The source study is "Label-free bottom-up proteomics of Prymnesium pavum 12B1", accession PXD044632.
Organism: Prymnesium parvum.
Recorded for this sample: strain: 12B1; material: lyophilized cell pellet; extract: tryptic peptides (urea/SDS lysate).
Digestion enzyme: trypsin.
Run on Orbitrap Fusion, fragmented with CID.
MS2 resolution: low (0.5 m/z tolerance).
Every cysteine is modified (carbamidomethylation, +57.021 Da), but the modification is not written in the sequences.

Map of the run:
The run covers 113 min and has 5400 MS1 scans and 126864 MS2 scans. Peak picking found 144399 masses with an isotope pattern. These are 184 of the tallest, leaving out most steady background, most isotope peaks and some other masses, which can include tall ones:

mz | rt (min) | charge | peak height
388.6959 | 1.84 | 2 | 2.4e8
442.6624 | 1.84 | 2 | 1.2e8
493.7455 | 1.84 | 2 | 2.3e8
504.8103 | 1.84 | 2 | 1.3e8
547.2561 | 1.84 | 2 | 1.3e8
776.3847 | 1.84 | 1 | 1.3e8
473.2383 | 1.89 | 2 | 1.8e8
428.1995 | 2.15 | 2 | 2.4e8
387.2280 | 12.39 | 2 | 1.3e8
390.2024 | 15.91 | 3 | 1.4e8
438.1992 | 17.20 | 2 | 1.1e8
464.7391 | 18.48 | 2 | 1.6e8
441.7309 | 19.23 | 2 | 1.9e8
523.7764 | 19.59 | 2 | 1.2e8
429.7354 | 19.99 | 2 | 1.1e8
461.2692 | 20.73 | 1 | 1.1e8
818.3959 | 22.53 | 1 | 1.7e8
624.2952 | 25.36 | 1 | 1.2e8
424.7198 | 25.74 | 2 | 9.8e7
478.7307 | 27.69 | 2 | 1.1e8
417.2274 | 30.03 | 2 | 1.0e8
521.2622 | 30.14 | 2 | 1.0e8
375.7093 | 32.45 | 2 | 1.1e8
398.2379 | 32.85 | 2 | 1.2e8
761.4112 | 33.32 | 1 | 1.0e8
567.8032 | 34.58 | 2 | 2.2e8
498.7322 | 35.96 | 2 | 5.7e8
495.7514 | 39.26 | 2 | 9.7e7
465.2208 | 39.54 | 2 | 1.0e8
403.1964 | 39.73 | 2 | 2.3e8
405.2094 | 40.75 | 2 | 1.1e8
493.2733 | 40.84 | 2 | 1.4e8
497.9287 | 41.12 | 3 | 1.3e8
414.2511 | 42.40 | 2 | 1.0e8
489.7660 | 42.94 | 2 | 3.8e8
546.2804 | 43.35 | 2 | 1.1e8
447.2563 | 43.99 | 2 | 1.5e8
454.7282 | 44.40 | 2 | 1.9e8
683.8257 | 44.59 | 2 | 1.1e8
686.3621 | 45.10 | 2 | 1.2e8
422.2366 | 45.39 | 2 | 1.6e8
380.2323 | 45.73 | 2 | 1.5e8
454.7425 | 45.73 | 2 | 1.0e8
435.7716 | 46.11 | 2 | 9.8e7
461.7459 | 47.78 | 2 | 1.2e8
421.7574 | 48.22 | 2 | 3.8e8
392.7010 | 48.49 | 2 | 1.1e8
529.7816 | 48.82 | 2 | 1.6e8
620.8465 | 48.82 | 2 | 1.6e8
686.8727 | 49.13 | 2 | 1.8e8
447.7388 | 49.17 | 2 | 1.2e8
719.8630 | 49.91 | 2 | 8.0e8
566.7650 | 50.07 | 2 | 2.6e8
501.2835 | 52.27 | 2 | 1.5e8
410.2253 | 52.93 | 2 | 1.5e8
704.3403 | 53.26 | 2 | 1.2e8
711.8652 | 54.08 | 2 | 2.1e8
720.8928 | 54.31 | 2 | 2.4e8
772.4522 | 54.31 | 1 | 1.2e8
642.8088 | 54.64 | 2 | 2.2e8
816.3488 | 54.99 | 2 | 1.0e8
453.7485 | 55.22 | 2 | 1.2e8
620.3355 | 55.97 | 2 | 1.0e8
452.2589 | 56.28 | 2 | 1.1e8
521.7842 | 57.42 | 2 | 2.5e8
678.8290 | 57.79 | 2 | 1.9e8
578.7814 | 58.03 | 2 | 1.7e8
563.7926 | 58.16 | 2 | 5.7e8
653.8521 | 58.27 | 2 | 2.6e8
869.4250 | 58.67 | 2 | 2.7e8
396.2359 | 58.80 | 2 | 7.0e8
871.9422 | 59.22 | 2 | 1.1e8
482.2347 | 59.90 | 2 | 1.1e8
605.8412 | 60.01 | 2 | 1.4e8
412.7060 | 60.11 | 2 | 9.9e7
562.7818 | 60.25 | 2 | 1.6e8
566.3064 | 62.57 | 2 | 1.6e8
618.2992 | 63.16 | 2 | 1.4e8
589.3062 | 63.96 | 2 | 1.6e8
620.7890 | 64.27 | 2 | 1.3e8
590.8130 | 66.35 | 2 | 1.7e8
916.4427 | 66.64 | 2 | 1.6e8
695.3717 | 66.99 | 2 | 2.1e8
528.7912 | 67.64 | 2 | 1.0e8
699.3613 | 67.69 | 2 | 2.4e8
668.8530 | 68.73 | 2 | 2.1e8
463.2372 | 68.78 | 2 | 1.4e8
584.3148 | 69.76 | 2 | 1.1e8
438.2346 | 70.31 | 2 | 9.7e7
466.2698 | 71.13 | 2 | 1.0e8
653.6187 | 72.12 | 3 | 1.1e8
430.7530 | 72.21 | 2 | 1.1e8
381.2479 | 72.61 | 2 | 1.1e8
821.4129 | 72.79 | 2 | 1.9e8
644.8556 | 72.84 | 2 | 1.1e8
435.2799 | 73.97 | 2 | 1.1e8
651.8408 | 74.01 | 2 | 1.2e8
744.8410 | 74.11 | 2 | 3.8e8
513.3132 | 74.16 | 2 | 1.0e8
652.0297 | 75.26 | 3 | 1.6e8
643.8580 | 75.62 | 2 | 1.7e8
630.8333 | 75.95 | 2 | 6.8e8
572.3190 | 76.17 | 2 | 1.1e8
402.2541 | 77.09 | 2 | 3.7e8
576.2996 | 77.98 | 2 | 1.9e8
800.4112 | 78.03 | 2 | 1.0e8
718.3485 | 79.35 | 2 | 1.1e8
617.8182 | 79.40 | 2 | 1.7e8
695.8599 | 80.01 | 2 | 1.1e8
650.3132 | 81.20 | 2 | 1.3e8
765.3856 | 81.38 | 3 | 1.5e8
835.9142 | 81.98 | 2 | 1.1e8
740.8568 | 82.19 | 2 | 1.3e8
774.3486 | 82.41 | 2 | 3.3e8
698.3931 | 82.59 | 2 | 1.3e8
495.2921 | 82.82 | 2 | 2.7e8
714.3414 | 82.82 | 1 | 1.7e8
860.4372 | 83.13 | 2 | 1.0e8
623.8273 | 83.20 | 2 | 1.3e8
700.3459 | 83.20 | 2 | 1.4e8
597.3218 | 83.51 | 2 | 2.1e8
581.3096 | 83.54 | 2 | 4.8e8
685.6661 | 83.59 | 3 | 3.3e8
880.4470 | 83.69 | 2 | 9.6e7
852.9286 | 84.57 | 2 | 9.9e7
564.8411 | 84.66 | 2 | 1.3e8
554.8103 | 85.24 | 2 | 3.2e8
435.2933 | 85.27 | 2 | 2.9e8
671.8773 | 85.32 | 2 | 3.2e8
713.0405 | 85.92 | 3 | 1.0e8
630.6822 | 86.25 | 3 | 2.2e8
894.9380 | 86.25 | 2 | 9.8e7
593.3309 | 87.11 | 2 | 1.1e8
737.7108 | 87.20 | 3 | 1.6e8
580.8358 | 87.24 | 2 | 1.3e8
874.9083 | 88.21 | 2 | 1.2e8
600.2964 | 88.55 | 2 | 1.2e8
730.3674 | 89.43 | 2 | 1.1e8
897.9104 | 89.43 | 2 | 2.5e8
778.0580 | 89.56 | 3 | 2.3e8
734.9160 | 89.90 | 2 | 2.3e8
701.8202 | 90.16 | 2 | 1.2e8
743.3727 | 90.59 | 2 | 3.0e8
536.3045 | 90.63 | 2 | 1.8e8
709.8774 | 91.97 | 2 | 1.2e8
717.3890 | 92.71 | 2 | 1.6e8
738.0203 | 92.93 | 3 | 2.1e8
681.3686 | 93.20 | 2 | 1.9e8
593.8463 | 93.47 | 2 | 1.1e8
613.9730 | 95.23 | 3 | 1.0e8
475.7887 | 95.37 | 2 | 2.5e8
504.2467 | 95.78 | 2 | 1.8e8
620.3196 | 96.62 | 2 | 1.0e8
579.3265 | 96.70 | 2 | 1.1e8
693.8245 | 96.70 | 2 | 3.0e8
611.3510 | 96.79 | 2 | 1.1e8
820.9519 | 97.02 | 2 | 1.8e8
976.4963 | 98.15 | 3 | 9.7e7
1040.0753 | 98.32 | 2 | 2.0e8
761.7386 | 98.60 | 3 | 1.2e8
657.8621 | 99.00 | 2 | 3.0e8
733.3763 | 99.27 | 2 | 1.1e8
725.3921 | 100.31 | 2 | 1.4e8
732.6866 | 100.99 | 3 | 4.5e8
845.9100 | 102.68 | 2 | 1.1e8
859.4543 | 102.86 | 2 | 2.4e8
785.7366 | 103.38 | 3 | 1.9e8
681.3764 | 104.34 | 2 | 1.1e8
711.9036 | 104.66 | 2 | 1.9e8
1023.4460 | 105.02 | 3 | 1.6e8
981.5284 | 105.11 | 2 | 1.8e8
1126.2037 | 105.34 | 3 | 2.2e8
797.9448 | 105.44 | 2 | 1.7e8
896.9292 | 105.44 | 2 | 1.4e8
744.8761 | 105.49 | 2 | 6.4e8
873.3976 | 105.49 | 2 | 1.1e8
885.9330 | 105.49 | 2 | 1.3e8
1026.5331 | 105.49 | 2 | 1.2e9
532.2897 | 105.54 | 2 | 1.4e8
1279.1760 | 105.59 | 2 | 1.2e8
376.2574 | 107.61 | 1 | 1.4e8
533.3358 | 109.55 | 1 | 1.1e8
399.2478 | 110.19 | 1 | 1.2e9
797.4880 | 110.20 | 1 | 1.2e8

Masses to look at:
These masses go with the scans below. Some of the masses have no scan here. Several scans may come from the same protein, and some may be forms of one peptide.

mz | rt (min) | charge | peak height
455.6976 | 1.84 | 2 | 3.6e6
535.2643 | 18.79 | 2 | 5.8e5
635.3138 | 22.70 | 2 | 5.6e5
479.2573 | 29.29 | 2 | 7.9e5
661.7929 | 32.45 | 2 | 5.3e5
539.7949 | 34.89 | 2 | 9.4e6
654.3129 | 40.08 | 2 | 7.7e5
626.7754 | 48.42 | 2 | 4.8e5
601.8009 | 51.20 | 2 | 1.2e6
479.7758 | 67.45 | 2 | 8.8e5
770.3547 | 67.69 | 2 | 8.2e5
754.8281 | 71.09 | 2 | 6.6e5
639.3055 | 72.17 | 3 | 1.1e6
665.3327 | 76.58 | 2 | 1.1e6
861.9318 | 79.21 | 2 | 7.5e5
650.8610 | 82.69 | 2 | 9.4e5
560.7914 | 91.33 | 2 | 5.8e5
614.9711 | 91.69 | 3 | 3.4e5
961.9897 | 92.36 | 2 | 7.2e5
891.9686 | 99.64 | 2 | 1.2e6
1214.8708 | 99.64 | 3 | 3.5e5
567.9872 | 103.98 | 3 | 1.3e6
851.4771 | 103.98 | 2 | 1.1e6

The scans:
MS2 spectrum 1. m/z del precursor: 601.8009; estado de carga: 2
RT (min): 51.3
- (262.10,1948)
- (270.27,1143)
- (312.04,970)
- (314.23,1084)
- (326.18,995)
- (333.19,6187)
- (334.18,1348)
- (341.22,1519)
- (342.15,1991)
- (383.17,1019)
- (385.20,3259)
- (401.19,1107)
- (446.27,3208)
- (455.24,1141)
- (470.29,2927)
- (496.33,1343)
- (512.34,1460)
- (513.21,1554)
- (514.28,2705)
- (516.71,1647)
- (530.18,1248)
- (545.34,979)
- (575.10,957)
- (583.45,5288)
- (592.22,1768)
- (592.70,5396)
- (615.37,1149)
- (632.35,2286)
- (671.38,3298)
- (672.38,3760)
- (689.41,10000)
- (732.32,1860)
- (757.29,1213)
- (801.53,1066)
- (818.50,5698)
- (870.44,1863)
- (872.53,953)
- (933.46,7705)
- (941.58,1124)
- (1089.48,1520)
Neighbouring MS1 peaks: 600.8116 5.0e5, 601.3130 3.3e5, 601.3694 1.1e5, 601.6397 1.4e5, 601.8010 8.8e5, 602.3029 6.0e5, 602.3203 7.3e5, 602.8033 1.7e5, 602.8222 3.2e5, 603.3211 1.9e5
Assignments:
262.10	y2
333.19	y3
446.27	y4
632.35	y6
689.41	y7
818.50	y8
933.46	y9
516.71	y10^2
1089.48	y11
545.34	y11^2
270.27	b3
385.20	b4
514.28	b5
757.29	b8
870.44	b9
941.58	b10
615.37	y6-17
672.38	y7-17
496.33	b5-18
592.70	parent-18^2
Peptide matches:
1) LGVDEGGEIASR (confidence 0.99)
From: Uncharacterized protein (AB1Y20_012243, A0AB34IP83)

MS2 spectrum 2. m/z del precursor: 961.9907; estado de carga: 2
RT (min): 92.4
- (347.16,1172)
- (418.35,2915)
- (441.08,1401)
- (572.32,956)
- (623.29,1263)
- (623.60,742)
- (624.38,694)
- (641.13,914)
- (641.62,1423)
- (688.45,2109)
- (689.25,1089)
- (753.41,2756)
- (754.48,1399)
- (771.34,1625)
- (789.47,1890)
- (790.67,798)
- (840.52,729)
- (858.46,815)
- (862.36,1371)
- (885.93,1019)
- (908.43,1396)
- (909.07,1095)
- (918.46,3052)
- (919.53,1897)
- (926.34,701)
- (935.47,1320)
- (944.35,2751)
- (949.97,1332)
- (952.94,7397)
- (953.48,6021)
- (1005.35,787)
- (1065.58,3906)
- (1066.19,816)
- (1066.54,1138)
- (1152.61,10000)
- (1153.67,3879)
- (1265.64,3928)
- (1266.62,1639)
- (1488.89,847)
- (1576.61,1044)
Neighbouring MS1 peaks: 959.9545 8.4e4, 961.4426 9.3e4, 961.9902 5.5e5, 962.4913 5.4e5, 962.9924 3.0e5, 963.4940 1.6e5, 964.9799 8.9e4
Assignments:
347.16	y3
418.35	y4
688.45	y7
789.47	y8
918.46	y9
1065.58	y10
1152.61	y11
1265.64	y12
862.36	y18^2
771.34	b9
858.46	b10
1005.35	b11
441.08	b6-17
753.41	b9-18
840.52	b10-18
952.94	parent-18^2
689.25	y7+i
919.53	y9+i
1153.67	y11+i
1266.62	y12+i
Peptide matches:
1) QASGGGSLLSFETGNVALSK (confidence 0.99)
From: cysteine-S-conjugate beta-lyase (AB1Y20_003963, A0AB34J873)

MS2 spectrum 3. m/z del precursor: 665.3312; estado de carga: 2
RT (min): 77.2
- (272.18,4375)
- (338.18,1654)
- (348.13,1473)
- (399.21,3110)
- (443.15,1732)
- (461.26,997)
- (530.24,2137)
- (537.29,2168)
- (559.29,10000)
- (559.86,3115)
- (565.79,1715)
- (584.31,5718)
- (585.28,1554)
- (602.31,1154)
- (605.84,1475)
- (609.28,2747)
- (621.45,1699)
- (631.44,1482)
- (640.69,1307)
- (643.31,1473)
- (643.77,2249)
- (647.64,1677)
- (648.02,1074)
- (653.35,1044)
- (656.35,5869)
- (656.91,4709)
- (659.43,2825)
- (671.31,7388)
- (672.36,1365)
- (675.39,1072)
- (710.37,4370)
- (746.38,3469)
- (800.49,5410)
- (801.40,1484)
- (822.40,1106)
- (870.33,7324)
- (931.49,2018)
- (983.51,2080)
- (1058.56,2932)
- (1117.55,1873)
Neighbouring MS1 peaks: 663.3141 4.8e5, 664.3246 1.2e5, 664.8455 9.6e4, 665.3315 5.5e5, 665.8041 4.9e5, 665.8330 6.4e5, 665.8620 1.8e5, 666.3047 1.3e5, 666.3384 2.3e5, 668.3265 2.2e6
Assignments:
272.18	y2
584.31	y5
671.31	y6
800.49	y7
931.49	y8
1117.55	y9
559.29	y9^2
609.28	y10^2
399.21	b3
530.24	b4
659.43	b5
746.38	b6
1058.56	b9
653.35	y6-18
656.35	parent-18^2
585.28	y5+i
672.36	y6+i
801.40	y7+i
Peptide matches:
1) LVWMESPTNPR (confidence 0.99)
From: cysteine-S-conjugate beta-lyase (AB1Y20_003963, A0AB34J873)

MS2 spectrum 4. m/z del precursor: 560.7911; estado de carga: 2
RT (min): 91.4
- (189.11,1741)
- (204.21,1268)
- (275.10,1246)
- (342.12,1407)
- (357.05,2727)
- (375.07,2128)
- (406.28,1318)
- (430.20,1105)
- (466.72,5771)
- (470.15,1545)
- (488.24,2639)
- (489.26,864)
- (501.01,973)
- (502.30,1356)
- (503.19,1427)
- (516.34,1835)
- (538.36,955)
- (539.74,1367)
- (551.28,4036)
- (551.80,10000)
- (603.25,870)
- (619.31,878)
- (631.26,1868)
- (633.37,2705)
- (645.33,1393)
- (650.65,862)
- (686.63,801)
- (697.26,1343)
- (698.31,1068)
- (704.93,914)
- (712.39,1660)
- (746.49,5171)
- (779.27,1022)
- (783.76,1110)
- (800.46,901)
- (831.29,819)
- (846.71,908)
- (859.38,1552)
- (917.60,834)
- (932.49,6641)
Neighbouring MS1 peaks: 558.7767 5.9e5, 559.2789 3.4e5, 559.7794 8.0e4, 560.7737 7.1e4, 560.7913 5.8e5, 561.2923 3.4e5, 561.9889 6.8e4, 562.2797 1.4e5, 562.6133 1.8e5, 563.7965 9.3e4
Assignments:
204.21	y2
275.10	y3
406.28	y4
633.37	y6
746.49	y7
932.49	y8
466.72	y8^2
189.11	b2
375.07	b3
488.24	b4
917.60	b8
502.30	y5-17
551.80	parent-18^2
489.26	b4+i
Peptide matches:
1) STWINLMAGK (confidence 0.99)
From: Uncharacterized protein (AB1Y20_012243, A0AB34IP83)

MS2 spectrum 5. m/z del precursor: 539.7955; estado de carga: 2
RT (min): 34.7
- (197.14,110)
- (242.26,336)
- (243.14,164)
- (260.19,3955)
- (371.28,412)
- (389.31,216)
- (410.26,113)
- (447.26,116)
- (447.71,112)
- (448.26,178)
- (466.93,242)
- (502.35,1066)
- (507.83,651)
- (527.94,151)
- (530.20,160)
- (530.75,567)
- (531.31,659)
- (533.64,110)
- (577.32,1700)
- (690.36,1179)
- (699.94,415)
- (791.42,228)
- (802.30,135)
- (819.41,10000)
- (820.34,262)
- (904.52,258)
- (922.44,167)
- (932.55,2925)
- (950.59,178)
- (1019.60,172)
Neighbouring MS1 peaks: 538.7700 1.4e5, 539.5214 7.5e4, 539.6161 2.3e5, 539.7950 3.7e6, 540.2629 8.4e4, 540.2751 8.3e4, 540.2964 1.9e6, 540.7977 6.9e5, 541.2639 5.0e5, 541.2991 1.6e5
Assignments:
260.19	y2
389.31	y3
502.35	y4
448.26	b3
577.32	b4
690.36	b5
819.41	b6
932.55	b7
466.93	b7^2
242.26	y2-18
791.42	a6
530.75	parent-18^2
820.34	b6+i
Peptide matches:
1) RYQEIEIK (confidence 0.99)
From: Uncharacterized protein (AB1Y20_011271, A0AB34IPY8)

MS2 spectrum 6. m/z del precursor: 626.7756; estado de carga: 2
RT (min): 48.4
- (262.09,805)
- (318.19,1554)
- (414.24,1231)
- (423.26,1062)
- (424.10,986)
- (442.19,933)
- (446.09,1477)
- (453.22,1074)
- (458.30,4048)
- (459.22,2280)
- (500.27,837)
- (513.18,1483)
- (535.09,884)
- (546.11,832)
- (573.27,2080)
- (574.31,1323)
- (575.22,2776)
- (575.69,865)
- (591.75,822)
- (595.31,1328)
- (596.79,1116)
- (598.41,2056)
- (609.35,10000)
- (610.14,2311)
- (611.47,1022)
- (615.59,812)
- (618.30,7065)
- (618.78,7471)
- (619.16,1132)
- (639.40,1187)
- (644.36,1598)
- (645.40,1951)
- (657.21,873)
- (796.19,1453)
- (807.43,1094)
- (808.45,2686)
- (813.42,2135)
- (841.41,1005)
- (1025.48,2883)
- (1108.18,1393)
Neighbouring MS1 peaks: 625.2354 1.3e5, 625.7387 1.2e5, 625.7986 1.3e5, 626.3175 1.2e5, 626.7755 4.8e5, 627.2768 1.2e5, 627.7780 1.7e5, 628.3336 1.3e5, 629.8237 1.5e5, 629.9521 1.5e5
Assignments:
262.09	y2
458.30	y4
573.27	y5
644.36	y6
807.43	y7
446.09	b4
609.35	b5
Peptide matches:
1) LDGCYADPVDK (confidence 0.99)
From: Uncharacterized protein (AB1Y20_012243, A0AB34IP83)

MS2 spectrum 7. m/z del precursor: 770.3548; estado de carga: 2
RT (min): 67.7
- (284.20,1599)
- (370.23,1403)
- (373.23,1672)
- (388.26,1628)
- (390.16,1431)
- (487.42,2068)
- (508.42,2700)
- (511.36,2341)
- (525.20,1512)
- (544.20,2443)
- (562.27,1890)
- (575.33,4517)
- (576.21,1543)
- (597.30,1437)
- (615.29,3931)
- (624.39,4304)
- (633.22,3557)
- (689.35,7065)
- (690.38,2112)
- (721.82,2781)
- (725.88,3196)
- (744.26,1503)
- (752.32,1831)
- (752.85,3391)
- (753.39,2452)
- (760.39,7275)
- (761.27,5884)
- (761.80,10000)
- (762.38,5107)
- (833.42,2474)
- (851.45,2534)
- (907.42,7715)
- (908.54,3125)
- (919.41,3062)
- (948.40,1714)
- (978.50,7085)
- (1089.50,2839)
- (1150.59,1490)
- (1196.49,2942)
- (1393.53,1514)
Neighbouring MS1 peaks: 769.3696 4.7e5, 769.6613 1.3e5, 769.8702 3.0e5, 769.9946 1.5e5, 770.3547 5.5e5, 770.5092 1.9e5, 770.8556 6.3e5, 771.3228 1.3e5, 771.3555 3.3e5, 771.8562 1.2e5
Assignments:
390.16	y3
575.33	y5
689.35	y6
760.39	y7
907.42	y8
978.50	y9
1196.49	y11
562.27	b5
633.22	b6
851.45	b8
1150.59	b11
1393.53	b13
373.23	y3-17
544.20	b5-18
615.29	b6-18
833.42	b8-18
948.40	b9-17
761.80	parent-18^2
576.21	y5+i
690.38	y6+i
908.54	y8+i
Peptide matches:
1) TLESMAFANGQQDK (confidence 0.99)
From: Uncharacterized protein (AB1Y20_012243, A0AB34IP83)

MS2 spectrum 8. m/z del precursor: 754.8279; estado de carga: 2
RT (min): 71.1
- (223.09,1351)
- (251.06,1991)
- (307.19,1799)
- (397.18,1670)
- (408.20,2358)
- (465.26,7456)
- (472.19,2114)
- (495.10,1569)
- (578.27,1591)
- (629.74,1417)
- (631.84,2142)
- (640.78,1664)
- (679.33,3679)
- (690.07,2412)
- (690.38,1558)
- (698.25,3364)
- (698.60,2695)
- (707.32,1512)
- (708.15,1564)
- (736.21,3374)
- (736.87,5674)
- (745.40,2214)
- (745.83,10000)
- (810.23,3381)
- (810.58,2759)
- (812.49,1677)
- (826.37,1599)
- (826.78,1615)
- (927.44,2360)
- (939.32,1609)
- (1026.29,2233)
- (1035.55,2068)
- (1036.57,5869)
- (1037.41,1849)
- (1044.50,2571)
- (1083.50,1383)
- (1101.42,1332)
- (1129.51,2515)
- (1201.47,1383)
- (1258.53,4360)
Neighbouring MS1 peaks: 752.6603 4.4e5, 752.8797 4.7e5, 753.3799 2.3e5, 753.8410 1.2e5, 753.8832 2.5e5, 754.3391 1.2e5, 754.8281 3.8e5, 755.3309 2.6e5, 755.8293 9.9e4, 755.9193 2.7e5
Assignments:
307.19	y2
408.20	y3
465.26	y4
578.27	y5
679.33	y6
826.37	y7
927.44	y8
1129.51	y10
1258.53	y11
629.74	y11^2
251.06	b2
495.10	b4
1044.50	b9
1101.42	b10
1083.50	b10-18
223.09	a2
745.83	parent-18^2
Peptide matches:
1) SYEDSTFTLGTCK (confidence 0.99)
From: EIF-4F 25 kDa subunit (AB1Y20_014559, A0AB34ICD2)

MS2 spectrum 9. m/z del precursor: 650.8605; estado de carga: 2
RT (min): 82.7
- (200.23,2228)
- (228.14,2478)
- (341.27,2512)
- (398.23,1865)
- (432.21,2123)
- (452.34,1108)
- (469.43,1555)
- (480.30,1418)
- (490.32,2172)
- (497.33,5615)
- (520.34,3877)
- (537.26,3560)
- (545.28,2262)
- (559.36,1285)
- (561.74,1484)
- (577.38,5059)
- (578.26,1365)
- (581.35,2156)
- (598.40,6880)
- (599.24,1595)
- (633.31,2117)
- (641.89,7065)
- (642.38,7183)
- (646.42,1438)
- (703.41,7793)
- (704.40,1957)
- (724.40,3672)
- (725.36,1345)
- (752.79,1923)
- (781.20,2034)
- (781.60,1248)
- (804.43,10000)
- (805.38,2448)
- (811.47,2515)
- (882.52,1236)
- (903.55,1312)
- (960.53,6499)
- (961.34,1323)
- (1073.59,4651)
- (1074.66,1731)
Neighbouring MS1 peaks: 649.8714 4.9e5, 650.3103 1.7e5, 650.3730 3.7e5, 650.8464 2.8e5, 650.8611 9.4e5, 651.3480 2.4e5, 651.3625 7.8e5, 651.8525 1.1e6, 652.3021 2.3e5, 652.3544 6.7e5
Assignments:
432.21	y4
545.28	y5
646.42	y6
703.41	y7
804.43	y8
903.55	y9
452.34	y9^2
960.53	y10
1073.59	y11
537.26	y11^2
228.14	b2
341.27	b3
398.23	b4
497.33	b5
598.40	b6
480.30	b5-17
581.35	b6-17
200.23	a2
469.43	a5
641.89	parent-18^2
599.24	b6+i
704.40	y7+i
805.38	y8+i
961.34	y10+i
1074.66	y11+i
Peptide matches:
1) NILGVTGTLDAAR (confidence 0.99)
From: Uncharacterized protein (AB1Y20_012243, A0AB34IP83)

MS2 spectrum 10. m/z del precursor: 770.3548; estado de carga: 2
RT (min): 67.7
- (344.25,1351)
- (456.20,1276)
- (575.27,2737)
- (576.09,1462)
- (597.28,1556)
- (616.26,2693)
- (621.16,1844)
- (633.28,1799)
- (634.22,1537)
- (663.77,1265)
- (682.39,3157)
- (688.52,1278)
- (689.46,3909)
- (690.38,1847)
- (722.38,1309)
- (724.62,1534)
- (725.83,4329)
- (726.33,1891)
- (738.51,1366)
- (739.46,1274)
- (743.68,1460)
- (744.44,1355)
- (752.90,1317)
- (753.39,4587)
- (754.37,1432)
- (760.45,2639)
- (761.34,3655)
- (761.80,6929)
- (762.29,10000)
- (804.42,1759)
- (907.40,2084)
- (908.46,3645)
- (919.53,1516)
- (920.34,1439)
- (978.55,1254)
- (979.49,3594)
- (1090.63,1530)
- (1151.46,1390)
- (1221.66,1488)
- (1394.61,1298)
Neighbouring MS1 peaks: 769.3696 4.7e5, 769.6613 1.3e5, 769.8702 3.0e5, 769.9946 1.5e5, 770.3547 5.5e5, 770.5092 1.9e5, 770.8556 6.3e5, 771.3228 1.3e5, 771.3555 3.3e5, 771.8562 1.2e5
The same precursor as scan 7 and at about the same time. The peaks in common include that scan's b6, y5, y6, y7, y8 and y9.
Assignments:
575.27	y5
689.46	y6
760.45	y7
907.40	y8
978.55	y9
663.77	y12^2
344.25	b3
633.28	b6
616.26	b6-17
761.80	parent-18^2
690.38	y6+i
Peptide matches:
1) TLESMAFANGQQDK (confidence 0.99)
From: Uncharacterized protein (AB1Y20_012243, A0AB34IP83)

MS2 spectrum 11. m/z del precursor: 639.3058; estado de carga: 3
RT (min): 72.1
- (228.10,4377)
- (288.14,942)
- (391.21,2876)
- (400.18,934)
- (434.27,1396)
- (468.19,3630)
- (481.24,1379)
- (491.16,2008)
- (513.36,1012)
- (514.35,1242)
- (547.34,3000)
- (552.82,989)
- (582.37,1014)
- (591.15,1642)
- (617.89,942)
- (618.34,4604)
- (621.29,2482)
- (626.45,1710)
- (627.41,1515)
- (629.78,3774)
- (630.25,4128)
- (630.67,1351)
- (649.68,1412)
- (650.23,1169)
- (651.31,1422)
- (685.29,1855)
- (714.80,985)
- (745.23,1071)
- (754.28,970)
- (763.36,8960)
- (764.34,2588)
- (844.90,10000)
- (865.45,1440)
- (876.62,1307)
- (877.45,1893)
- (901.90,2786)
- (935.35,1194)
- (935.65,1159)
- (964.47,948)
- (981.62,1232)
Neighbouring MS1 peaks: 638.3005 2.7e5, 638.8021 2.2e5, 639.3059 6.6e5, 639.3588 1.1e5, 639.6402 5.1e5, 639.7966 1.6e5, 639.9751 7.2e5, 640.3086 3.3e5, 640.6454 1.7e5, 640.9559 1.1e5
Assignments:
434.27	y3
547.34	y4
618.34	y5
935.35	y8
468.19	y8^2
617.89	y11^2
714.80	y13^2
844.90	y15^2
901.90	y16^2
228.10	b2
391.21	b3
491.16	b9^2
649.68	b12^2
685.29	b13^2
288.14	y2-18
964.47	b9-17
763.36	y14^2 or y6-18
Peptide matches:
1) INYPGHPSDPGYALQMR (confidence 0.99)
From: cysteine-S-conjugate beta-lyase (AB1Y20_003963, A0AB34J873)

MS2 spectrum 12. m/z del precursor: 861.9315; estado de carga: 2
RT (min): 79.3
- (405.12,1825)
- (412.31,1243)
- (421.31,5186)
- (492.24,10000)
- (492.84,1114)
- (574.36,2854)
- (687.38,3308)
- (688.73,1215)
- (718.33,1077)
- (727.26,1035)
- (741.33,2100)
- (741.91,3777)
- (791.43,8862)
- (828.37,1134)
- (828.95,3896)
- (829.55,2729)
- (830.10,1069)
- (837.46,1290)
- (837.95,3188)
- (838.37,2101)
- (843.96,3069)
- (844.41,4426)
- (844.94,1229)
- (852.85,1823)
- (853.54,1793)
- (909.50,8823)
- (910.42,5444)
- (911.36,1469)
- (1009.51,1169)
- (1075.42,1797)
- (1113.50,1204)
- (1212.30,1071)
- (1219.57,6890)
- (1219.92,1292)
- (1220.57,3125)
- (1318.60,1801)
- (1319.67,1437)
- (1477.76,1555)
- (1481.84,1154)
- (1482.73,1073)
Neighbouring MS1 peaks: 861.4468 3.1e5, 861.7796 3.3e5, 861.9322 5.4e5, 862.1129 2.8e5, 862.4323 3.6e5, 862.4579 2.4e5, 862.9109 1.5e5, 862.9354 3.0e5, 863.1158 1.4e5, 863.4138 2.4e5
Assignments:
574.36	y6
687.38	y7
1075.42	y11
1219.57	y13
1318.60	y14
1481.84	y15
741.33	y15^2
405.12	b3
1477.76	b15
412.31	y4-18
852.85	parent-18^2
1319.67	y14+i
1482.73	y15+i
Peptide matches:
1) LQYVGSTDGDLSGAIAR (confidence 0.90)
From: Uncharacterized protein (AB1Y20_012243, A0AB34IP83)

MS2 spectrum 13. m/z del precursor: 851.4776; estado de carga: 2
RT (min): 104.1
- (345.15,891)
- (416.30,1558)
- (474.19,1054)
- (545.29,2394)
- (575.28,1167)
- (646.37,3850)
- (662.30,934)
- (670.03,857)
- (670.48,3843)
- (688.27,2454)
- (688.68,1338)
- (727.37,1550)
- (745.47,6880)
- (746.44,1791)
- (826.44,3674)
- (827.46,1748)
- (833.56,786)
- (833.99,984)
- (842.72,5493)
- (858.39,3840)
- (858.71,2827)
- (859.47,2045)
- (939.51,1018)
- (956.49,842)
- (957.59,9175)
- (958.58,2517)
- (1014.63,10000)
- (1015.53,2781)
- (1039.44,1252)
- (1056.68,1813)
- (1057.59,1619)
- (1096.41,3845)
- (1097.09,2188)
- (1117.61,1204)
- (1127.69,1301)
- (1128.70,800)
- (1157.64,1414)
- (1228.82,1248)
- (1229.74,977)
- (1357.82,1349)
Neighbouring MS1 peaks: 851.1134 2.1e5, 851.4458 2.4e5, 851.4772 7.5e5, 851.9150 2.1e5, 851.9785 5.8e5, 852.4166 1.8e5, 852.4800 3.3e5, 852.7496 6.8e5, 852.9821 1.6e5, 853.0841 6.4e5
Assignments:
345.15	y3
416.30	y4
545.29	y5
646.37	y6
858.39	y8
957.59	y9
1014.63	y10
1127.69	y11
1228.82	y12
474.19	b5
575.28	b6
688.27	b7
1056.68	b11
1157.64	b12
1357.82	b14
670.48	b7-18
826.44	b9-18
727.37	b8-18 or y7-18
745.47	y7 or b8
939.51	b10-18 or y9-18
842.72	parent-18^2
827.46	b9-18+i
958.58	y9+i
1015.53	y10+i
1128.70	y11+i
1229.74	y12+i
Peptide matches:
1) LAM[+15.9949]AATLGVIVTEAGIR (confidence 0.99)
From: Uncharacterized protein (AB1Y20_011271, A0AB34IPY8)

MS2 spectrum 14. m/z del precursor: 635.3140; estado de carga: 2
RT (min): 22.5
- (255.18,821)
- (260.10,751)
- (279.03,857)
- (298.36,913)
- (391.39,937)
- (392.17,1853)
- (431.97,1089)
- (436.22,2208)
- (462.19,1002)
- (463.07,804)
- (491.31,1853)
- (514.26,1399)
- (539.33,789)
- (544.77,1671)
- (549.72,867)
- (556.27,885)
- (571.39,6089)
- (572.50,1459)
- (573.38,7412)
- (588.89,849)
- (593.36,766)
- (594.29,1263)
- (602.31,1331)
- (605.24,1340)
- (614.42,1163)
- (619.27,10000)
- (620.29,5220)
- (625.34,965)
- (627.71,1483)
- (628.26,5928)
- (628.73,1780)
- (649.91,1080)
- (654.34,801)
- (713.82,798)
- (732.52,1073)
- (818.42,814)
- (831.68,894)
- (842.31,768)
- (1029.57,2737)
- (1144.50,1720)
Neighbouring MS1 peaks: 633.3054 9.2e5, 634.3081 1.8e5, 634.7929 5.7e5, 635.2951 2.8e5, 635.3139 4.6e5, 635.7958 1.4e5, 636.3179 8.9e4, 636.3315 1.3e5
Assignments: none
Peptide matches: no confident match

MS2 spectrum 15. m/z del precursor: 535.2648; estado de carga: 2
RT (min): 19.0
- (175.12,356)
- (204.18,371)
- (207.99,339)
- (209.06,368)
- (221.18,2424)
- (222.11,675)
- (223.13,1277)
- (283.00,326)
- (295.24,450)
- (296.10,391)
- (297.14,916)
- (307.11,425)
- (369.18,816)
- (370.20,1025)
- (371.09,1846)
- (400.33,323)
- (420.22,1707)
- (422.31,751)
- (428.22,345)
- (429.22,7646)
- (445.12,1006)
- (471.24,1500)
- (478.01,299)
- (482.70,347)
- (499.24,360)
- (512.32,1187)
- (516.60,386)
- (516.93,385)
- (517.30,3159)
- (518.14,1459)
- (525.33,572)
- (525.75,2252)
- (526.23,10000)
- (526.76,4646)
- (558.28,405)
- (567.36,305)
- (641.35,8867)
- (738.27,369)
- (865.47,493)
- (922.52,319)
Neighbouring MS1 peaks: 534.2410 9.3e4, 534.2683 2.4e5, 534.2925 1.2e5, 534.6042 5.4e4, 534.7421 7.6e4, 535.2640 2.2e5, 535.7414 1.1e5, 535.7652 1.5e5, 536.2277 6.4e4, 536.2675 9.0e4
Assignments: none
Peptide matches: unidentified

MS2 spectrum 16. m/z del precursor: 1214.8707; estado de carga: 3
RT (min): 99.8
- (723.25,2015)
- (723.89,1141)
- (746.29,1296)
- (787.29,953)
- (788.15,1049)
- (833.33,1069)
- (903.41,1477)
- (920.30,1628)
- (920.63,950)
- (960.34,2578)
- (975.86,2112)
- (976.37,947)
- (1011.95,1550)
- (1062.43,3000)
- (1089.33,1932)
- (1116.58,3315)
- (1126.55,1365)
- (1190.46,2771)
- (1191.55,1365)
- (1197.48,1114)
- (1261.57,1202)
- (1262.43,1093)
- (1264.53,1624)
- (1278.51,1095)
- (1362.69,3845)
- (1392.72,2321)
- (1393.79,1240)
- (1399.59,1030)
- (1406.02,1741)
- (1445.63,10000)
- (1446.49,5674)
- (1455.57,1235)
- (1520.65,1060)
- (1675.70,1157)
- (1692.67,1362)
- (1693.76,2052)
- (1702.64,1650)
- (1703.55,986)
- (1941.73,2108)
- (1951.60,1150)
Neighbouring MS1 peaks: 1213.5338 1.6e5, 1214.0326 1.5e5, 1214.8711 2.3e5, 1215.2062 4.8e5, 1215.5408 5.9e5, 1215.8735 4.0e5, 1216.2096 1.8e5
Assignments:
903.41	y7
960.34	y8
1089.33	y9
1190.46	y10
1261.57	y11
1445.63	y13
723.25	y13^2
787.29	y14^2
1702.64	y15
975.86	y17^2
1062.43	y19^2
1264.53	y22^2
1406.02	y25^2
746.29	b8
833.33	b9
920.30	b10
1116.58	b12
1392.72	b14
1520.65	b15
1692.67	b17
1399.59	b28^2
1262.43	y11+i
1393.79	b14+i
1446.49	y13+i
1703.55	y15+i
Peptide matches:
1) GAGDPYNASSPVLYQTATFEQPSATEGGEYDYTR (confidence 0.90)
From: cysteine-S-conjugate beta-lyase (AB1Y20_003963, A0AB34J873)

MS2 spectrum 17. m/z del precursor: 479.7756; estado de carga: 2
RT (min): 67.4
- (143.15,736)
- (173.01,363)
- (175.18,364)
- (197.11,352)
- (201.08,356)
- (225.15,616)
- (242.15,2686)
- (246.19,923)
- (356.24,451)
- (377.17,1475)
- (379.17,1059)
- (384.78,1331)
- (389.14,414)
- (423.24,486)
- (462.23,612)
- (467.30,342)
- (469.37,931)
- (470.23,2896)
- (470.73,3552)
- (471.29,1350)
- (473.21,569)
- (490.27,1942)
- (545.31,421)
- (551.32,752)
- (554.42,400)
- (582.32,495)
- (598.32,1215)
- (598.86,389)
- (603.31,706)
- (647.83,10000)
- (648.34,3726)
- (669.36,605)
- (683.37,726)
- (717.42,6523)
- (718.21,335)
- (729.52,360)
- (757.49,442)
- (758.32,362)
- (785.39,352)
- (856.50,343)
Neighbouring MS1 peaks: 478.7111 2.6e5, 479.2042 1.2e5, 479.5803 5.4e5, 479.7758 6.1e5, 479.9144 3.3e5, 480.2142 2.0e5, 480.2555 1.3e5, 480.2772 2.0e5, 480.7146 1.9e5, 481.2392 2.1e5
Assignments:
175.18	y1
246.19	y2
377.17	y3
490.27	y4
603.31	y5
717.42	y6
423.24	y7^2
242.15	b2
356.24	b3
469.37	b4
582.32	b5
473.21	y4-17
225.15	b2-17
554.42	a5
470.73	parent-18^2
Peptide matches:
1) LQNLLMAR (confidence 0.99)
From: Uncharacterized protein (AB1Y20_012243, A0AB34IP83)

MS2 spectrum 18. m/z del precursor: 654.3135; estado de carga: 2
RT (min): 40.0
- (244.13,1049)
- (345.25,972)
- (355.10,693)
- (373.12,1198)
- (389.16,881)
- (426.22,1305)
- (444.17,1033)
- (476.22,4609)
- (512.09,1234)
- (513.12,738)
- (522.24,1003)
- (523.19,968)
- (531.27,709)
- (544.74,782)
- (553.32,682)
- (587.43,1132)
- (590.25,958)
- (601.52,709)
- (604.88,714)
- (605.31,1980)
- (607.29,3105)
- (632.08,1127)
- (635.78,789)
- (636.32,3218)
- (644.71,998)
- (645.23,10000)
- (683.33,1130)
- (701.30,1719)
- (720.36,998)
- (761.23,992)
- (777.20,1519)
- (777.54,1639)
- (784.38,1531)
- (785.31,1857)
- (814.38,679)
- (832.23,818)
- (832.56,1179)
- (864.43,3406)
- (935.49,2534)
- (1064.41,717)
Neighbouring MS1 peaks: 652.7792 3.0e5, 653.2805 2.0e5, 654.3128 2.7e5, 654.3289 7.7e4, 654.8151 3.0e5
Assignments:
476.22	y4
607.29	y5
720.36	y6
864.43	y8
935.49	y9
1064.41	y10
604.88	y12^2
244.13	b3
373.12	b4
444.17	b5
531.27	b6
701.30	b8
590.25	y5-17
355.10	b4-18
426.22	b5-18
683.33	b8-18
814.38	b9-18
345.25	a4
389.16	y3 or y7^2
645.23	parent-18^2
Peptide matches:
1) VGSEASGLMSQNK (confidence 0.99)
From: Uncharacterized protein (AB1Y20_012243, A0AB34IP83)

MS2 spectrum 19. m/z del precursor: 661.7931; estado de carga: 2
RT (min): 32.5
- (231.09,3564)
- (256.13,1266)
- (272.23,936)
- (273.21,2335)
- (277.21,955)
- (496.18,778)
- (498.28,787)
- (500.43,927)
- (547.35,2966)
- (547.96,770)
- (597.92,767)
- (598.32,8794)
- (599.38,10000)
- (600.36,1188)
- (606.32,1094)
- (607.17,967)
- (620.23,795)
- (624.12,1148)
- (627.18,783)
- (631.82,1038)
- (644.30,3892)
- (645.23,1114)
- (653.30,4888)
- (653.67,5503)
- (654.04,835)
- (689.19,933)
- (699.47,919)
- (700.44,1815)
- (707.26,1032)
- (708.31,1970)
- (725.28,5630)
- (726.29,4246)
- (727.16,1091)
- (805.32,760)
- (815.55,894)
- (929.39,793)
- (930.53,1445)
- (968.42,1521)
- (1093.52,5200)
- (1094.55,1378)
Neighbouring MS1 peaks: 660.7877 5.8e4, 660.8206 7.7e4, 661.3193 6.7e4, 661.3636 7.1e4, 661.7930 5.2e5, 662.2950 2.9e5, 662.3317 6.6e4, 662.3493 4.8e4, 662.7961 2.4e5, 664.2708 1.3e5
Assignments:
598.32	y5
699.47	y6
929.39	y8
231.09	b2
624.12	b5
725.28	b6
606.32	b5-18
707.26	b6-18
805.32	b7-17
653.67	parent-17^2
Peptide matches:
1) TEYDDTPPQTR (confidence 0.90)
From: Uncharacterized protein (AB1Y20_012243, A0AB34IP83)

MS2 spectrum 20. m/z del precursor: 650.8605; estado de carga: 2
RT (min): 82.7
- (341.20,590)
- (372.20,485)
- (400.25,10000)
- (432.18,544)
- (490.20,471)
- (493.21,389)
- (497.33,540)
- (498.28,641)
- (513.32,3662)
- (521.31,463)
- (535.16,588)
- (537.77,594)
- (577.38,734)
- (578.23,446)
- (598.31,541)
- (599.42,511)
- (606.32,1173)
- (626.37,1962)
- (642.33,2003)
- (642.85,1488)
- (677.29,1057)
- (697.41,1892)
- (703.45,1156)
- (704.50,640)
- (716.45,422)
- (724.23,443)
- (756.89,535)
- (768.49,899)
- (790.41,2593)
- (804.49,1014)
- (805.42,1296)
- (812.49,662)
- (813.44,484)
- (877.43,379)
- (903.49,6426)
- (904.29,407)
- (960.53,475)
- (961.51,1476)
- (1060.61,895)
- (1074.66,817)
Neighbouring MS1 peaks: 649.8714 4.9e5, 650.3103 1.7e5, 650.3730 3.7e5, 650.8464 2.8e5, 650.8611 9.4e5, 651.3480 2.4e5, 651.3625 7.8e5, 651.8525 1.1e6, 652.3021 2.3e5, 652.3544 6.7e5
Same precursor as scan 9 and at about the same time. Shared peaks include that scan's b3, b5, b6, y4, y7, y8, y9 and y10.
Assignments:
432.18	y4
703.45	y7
804.49	y8
903.49	y9
960.53	y10
341.20	b3
497.33	b5
598.31	b6
642.85	parent-17^2
704.50	y7+i
Peptide matches:
1) NILGVTGTLDAAR (confidence 0.99)
From: Uncharacterized protein (AB1Y20_012243, A0AB34IP83)

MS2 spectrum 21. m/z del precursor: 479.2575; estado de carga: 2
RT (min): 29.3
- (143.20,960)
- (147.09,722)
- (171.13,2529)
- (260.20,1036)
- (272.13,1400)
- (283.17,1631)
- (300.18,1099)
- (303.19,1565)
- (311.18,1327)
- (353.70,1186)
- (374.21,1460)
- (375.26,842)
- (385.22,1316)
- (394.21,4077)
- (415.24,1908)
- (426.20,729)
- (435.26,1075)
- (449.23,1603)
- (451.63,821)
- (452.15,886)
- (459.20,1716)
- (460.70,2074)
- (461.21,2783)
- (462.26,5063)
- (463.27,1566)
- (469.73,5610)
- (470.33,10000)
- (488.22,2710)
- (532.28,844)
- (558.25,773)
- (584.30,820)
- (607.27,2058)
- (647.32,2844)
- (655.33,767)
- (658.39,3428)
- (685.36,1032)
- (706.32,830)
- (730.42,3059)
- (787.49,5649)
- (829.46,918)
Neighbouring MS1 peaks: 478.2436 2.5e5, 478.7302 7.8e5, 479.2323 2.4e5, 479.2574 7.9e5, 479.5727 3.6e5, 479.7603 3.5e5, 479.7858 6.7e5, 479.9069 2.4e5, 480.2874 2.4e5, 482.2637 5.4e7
Assignments:
303.19	y3
374.21	y4
488.22	y5
658.39	y7
787.49	y8
394.21	y8^2
171.13	b2
300.18	b3
584.30	b6
655.33	b7
143.20	a2
272.13	a3
Peptide matches:
1) AVEGLNAGAR (confidence 0.99)
From: Uncharacterized protein (AB1Y20_012243, A0AB34IP83)

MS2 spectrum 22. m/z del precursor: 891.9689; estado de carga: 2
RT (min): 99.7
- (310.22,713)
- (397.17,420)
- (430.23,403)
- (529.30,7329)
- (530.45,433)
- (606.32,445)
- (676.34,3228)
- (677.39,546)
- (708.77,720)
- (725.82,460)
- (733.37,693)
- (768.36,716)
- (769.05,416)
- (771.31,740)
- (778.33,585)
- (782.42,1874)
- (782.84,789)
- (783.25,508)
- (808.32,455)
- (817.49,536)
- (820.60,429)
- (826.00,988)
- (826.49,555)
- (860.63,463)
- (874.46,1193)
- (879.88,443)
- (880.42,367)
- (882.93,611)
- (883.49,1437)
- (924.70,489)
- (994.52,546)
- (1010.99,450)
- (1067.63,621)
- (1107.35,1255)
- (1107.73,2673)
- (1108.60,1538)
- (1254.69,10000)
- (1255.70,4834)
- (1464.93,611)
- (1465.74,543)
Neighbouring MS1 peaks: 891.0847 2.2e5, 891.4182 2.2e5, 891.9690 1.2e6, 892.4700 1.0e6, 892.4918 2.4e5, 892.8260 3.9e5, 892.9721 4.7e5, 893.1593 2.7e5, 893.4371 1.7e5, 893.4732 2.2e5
Assignments:
529.30	y5
676.34	y6
860.63	y8
808.32	b8
994.52	b10
1107.73	b11
1254.69	b12
1464.93	b14
782.42	b15^2
826.00	b16^2
606.32	b6-17
310.22	a3
882.93	parent-18^2
530.45	y5+i
677.39	y6+i
1108.60	b11+i
1255.70	b12+i
1465.74	b14+i
Peptide matches:
1) ISHTALGQDALFPIVSN (confidence 0.99)
From: Uncharacterized protein (AB1Y20_011271, A0AB34IPY8)

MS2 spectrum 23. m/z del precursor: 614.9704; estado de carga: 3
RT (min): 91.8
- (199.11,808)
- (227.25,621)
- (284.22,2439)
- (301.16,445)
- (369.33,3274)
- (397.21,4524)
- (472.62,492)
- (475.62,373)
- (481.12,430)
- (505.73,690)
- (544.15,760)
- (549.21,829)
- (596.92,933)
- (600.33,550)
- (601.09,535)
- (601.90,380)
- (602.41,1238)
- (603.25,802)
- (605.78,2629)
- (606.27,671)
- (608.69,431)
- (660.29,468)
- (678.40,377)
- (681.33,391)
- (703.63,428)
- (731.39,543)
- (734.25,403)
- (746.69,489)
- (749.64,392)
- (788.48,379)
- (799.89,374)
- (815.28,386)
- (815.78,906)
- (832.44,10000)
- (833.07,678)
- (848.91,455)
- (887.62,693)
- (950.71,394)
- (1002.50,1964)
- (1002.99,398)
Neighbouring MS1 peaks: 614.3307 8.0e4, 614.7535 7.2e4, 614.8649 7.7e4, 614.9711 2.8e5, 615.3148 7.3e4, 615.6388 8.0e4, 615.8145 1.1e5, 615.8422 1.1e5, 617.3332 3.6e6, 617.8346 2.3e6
Assignments:
544.15	y5
602.41	y11^2
660.29	y12^2
799.89	y15^2
505.73	b9^2
549.21	b10^2
848.91	b16^2
815.28	y8-18
605.78	b11-18^2
Peptide matches:
1) IMAAHDEIESMANGLIK (confidence 0.80)
From: Uncharacterized protein (AB1Y20_012243, A0AB34IP83), if the peptide is right

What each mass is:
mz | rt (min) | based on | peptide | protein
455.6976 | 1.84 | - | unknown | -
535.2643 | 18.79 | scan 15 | unknown | -
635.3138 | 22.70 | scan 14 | unknown | -
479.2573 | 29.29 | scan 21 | AVEGLNAGAR | Uncharacterized protein (A0AB34IP83)
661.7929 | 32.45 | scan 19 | TEYDDTPPQTR | Uncharacterized protein (A0AB34IP83)
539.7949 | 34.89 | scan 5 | RYQEIEIK | Uncharacterized protein (A0AB34IPY8)
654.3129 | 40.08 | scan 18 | VGSEASGLMSQNK | Uncharacterized protein (A0AB34IP83)
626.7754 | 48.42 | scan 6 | LDGCYADPVDK | Uncharacterized protein (A0AB34IP83)
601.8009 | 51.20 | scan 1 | LGVDEGGEIASR | Uncharacterized protein (A0AB34IP83)
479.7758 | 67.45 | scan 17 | LQNLLMAR | Uncharacterized protein (A0AB34IP83)
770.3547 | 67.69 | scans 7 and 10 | TLESMAFANGQQDK | Uncharacterized protein (A0AB34IP83)
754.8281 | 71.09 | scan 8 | SYEDSTFTLGTCK | EIF-4F 25 kDa subunit (A0AB34ICD2)
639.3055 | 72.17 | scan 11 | INYPGHPSDPGYALQMR | cysteine-S-conjugate beta-lyase (A0AB34J873)
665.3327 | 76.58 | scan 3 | LVWMESPTNPR | cysteine-S-conjugate beta-lyase (A0AB34J873)
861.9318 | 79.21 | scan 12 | LQYVGSTDGDLSGAIAR | Uncharacterized protein (A0AB34IP83)
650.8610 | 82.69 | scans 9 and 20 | NILGVTGTLDAAR | Uncharacterized protein (A0AB34IP83)
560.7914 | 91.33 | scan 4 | STWINLMAGK | Uncharacterized protein (A0AB34IP83)
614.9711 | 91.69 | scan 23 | IMAAHDEIESMANGLIK (uncertain) | Uncharacterized protein (A0AB34IP83), if the peptide is right
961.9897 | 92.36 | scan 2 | QASGGGSLLSFETGNVALSK | cysteine-S-conjugate beta-lyase (A0AB34J873)
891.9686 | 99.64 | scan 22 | ISHTALGQDALFPIVSN | Uncharacterized protein (A0AB34IPY8)
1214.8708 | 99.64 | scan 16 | GAGDPYNASSPVLYQTATFEQPSATEGGEYDYTR | cysteine-S-conjugate beta-lyase (A0AB34J873)
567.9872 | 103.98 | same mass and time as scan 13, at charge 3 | LAM[+15.9949]AATLGVIVTEAGIR | Uncharacterized protein (A0AB34IPY8)
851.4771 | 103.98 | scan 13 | LAM[+15.9949]AATLGVIVTEAGIR | Uncharacterized protein (A0AB34IPY8)

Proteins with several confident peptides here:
- Scans 1, 4, 6, 7, 9, 10, 12, 17, 18, 19, 20 and 21: 10 peptides of Uncharacterized protein (AB1Y20_012243, A0AB34IP83). These scans cover residues 674-690, 927-947, 1231-1243, 1415-1426, 1553-1563, 2489-2498, 2757-2764, 3309-3321 and 3738-3751 of its 3778 residues. Scan 23 may belong here too.
- Scans 2, 3, 11 and 16: 4 peptides of cysteine-S-conjugate beta-lyase (AB1Y20_003963, A0AB34J873). These scans cover residues 55-88, 179-189 and 314-350 of its 437 residues.
- Scans 5, 13 and 22: 3 peptides of Uncharacterized protein (AB1Y20_011271, A0AB34IPY8). These scans cover residues 132-139, 143-159 and 256-272 of its 272 residues.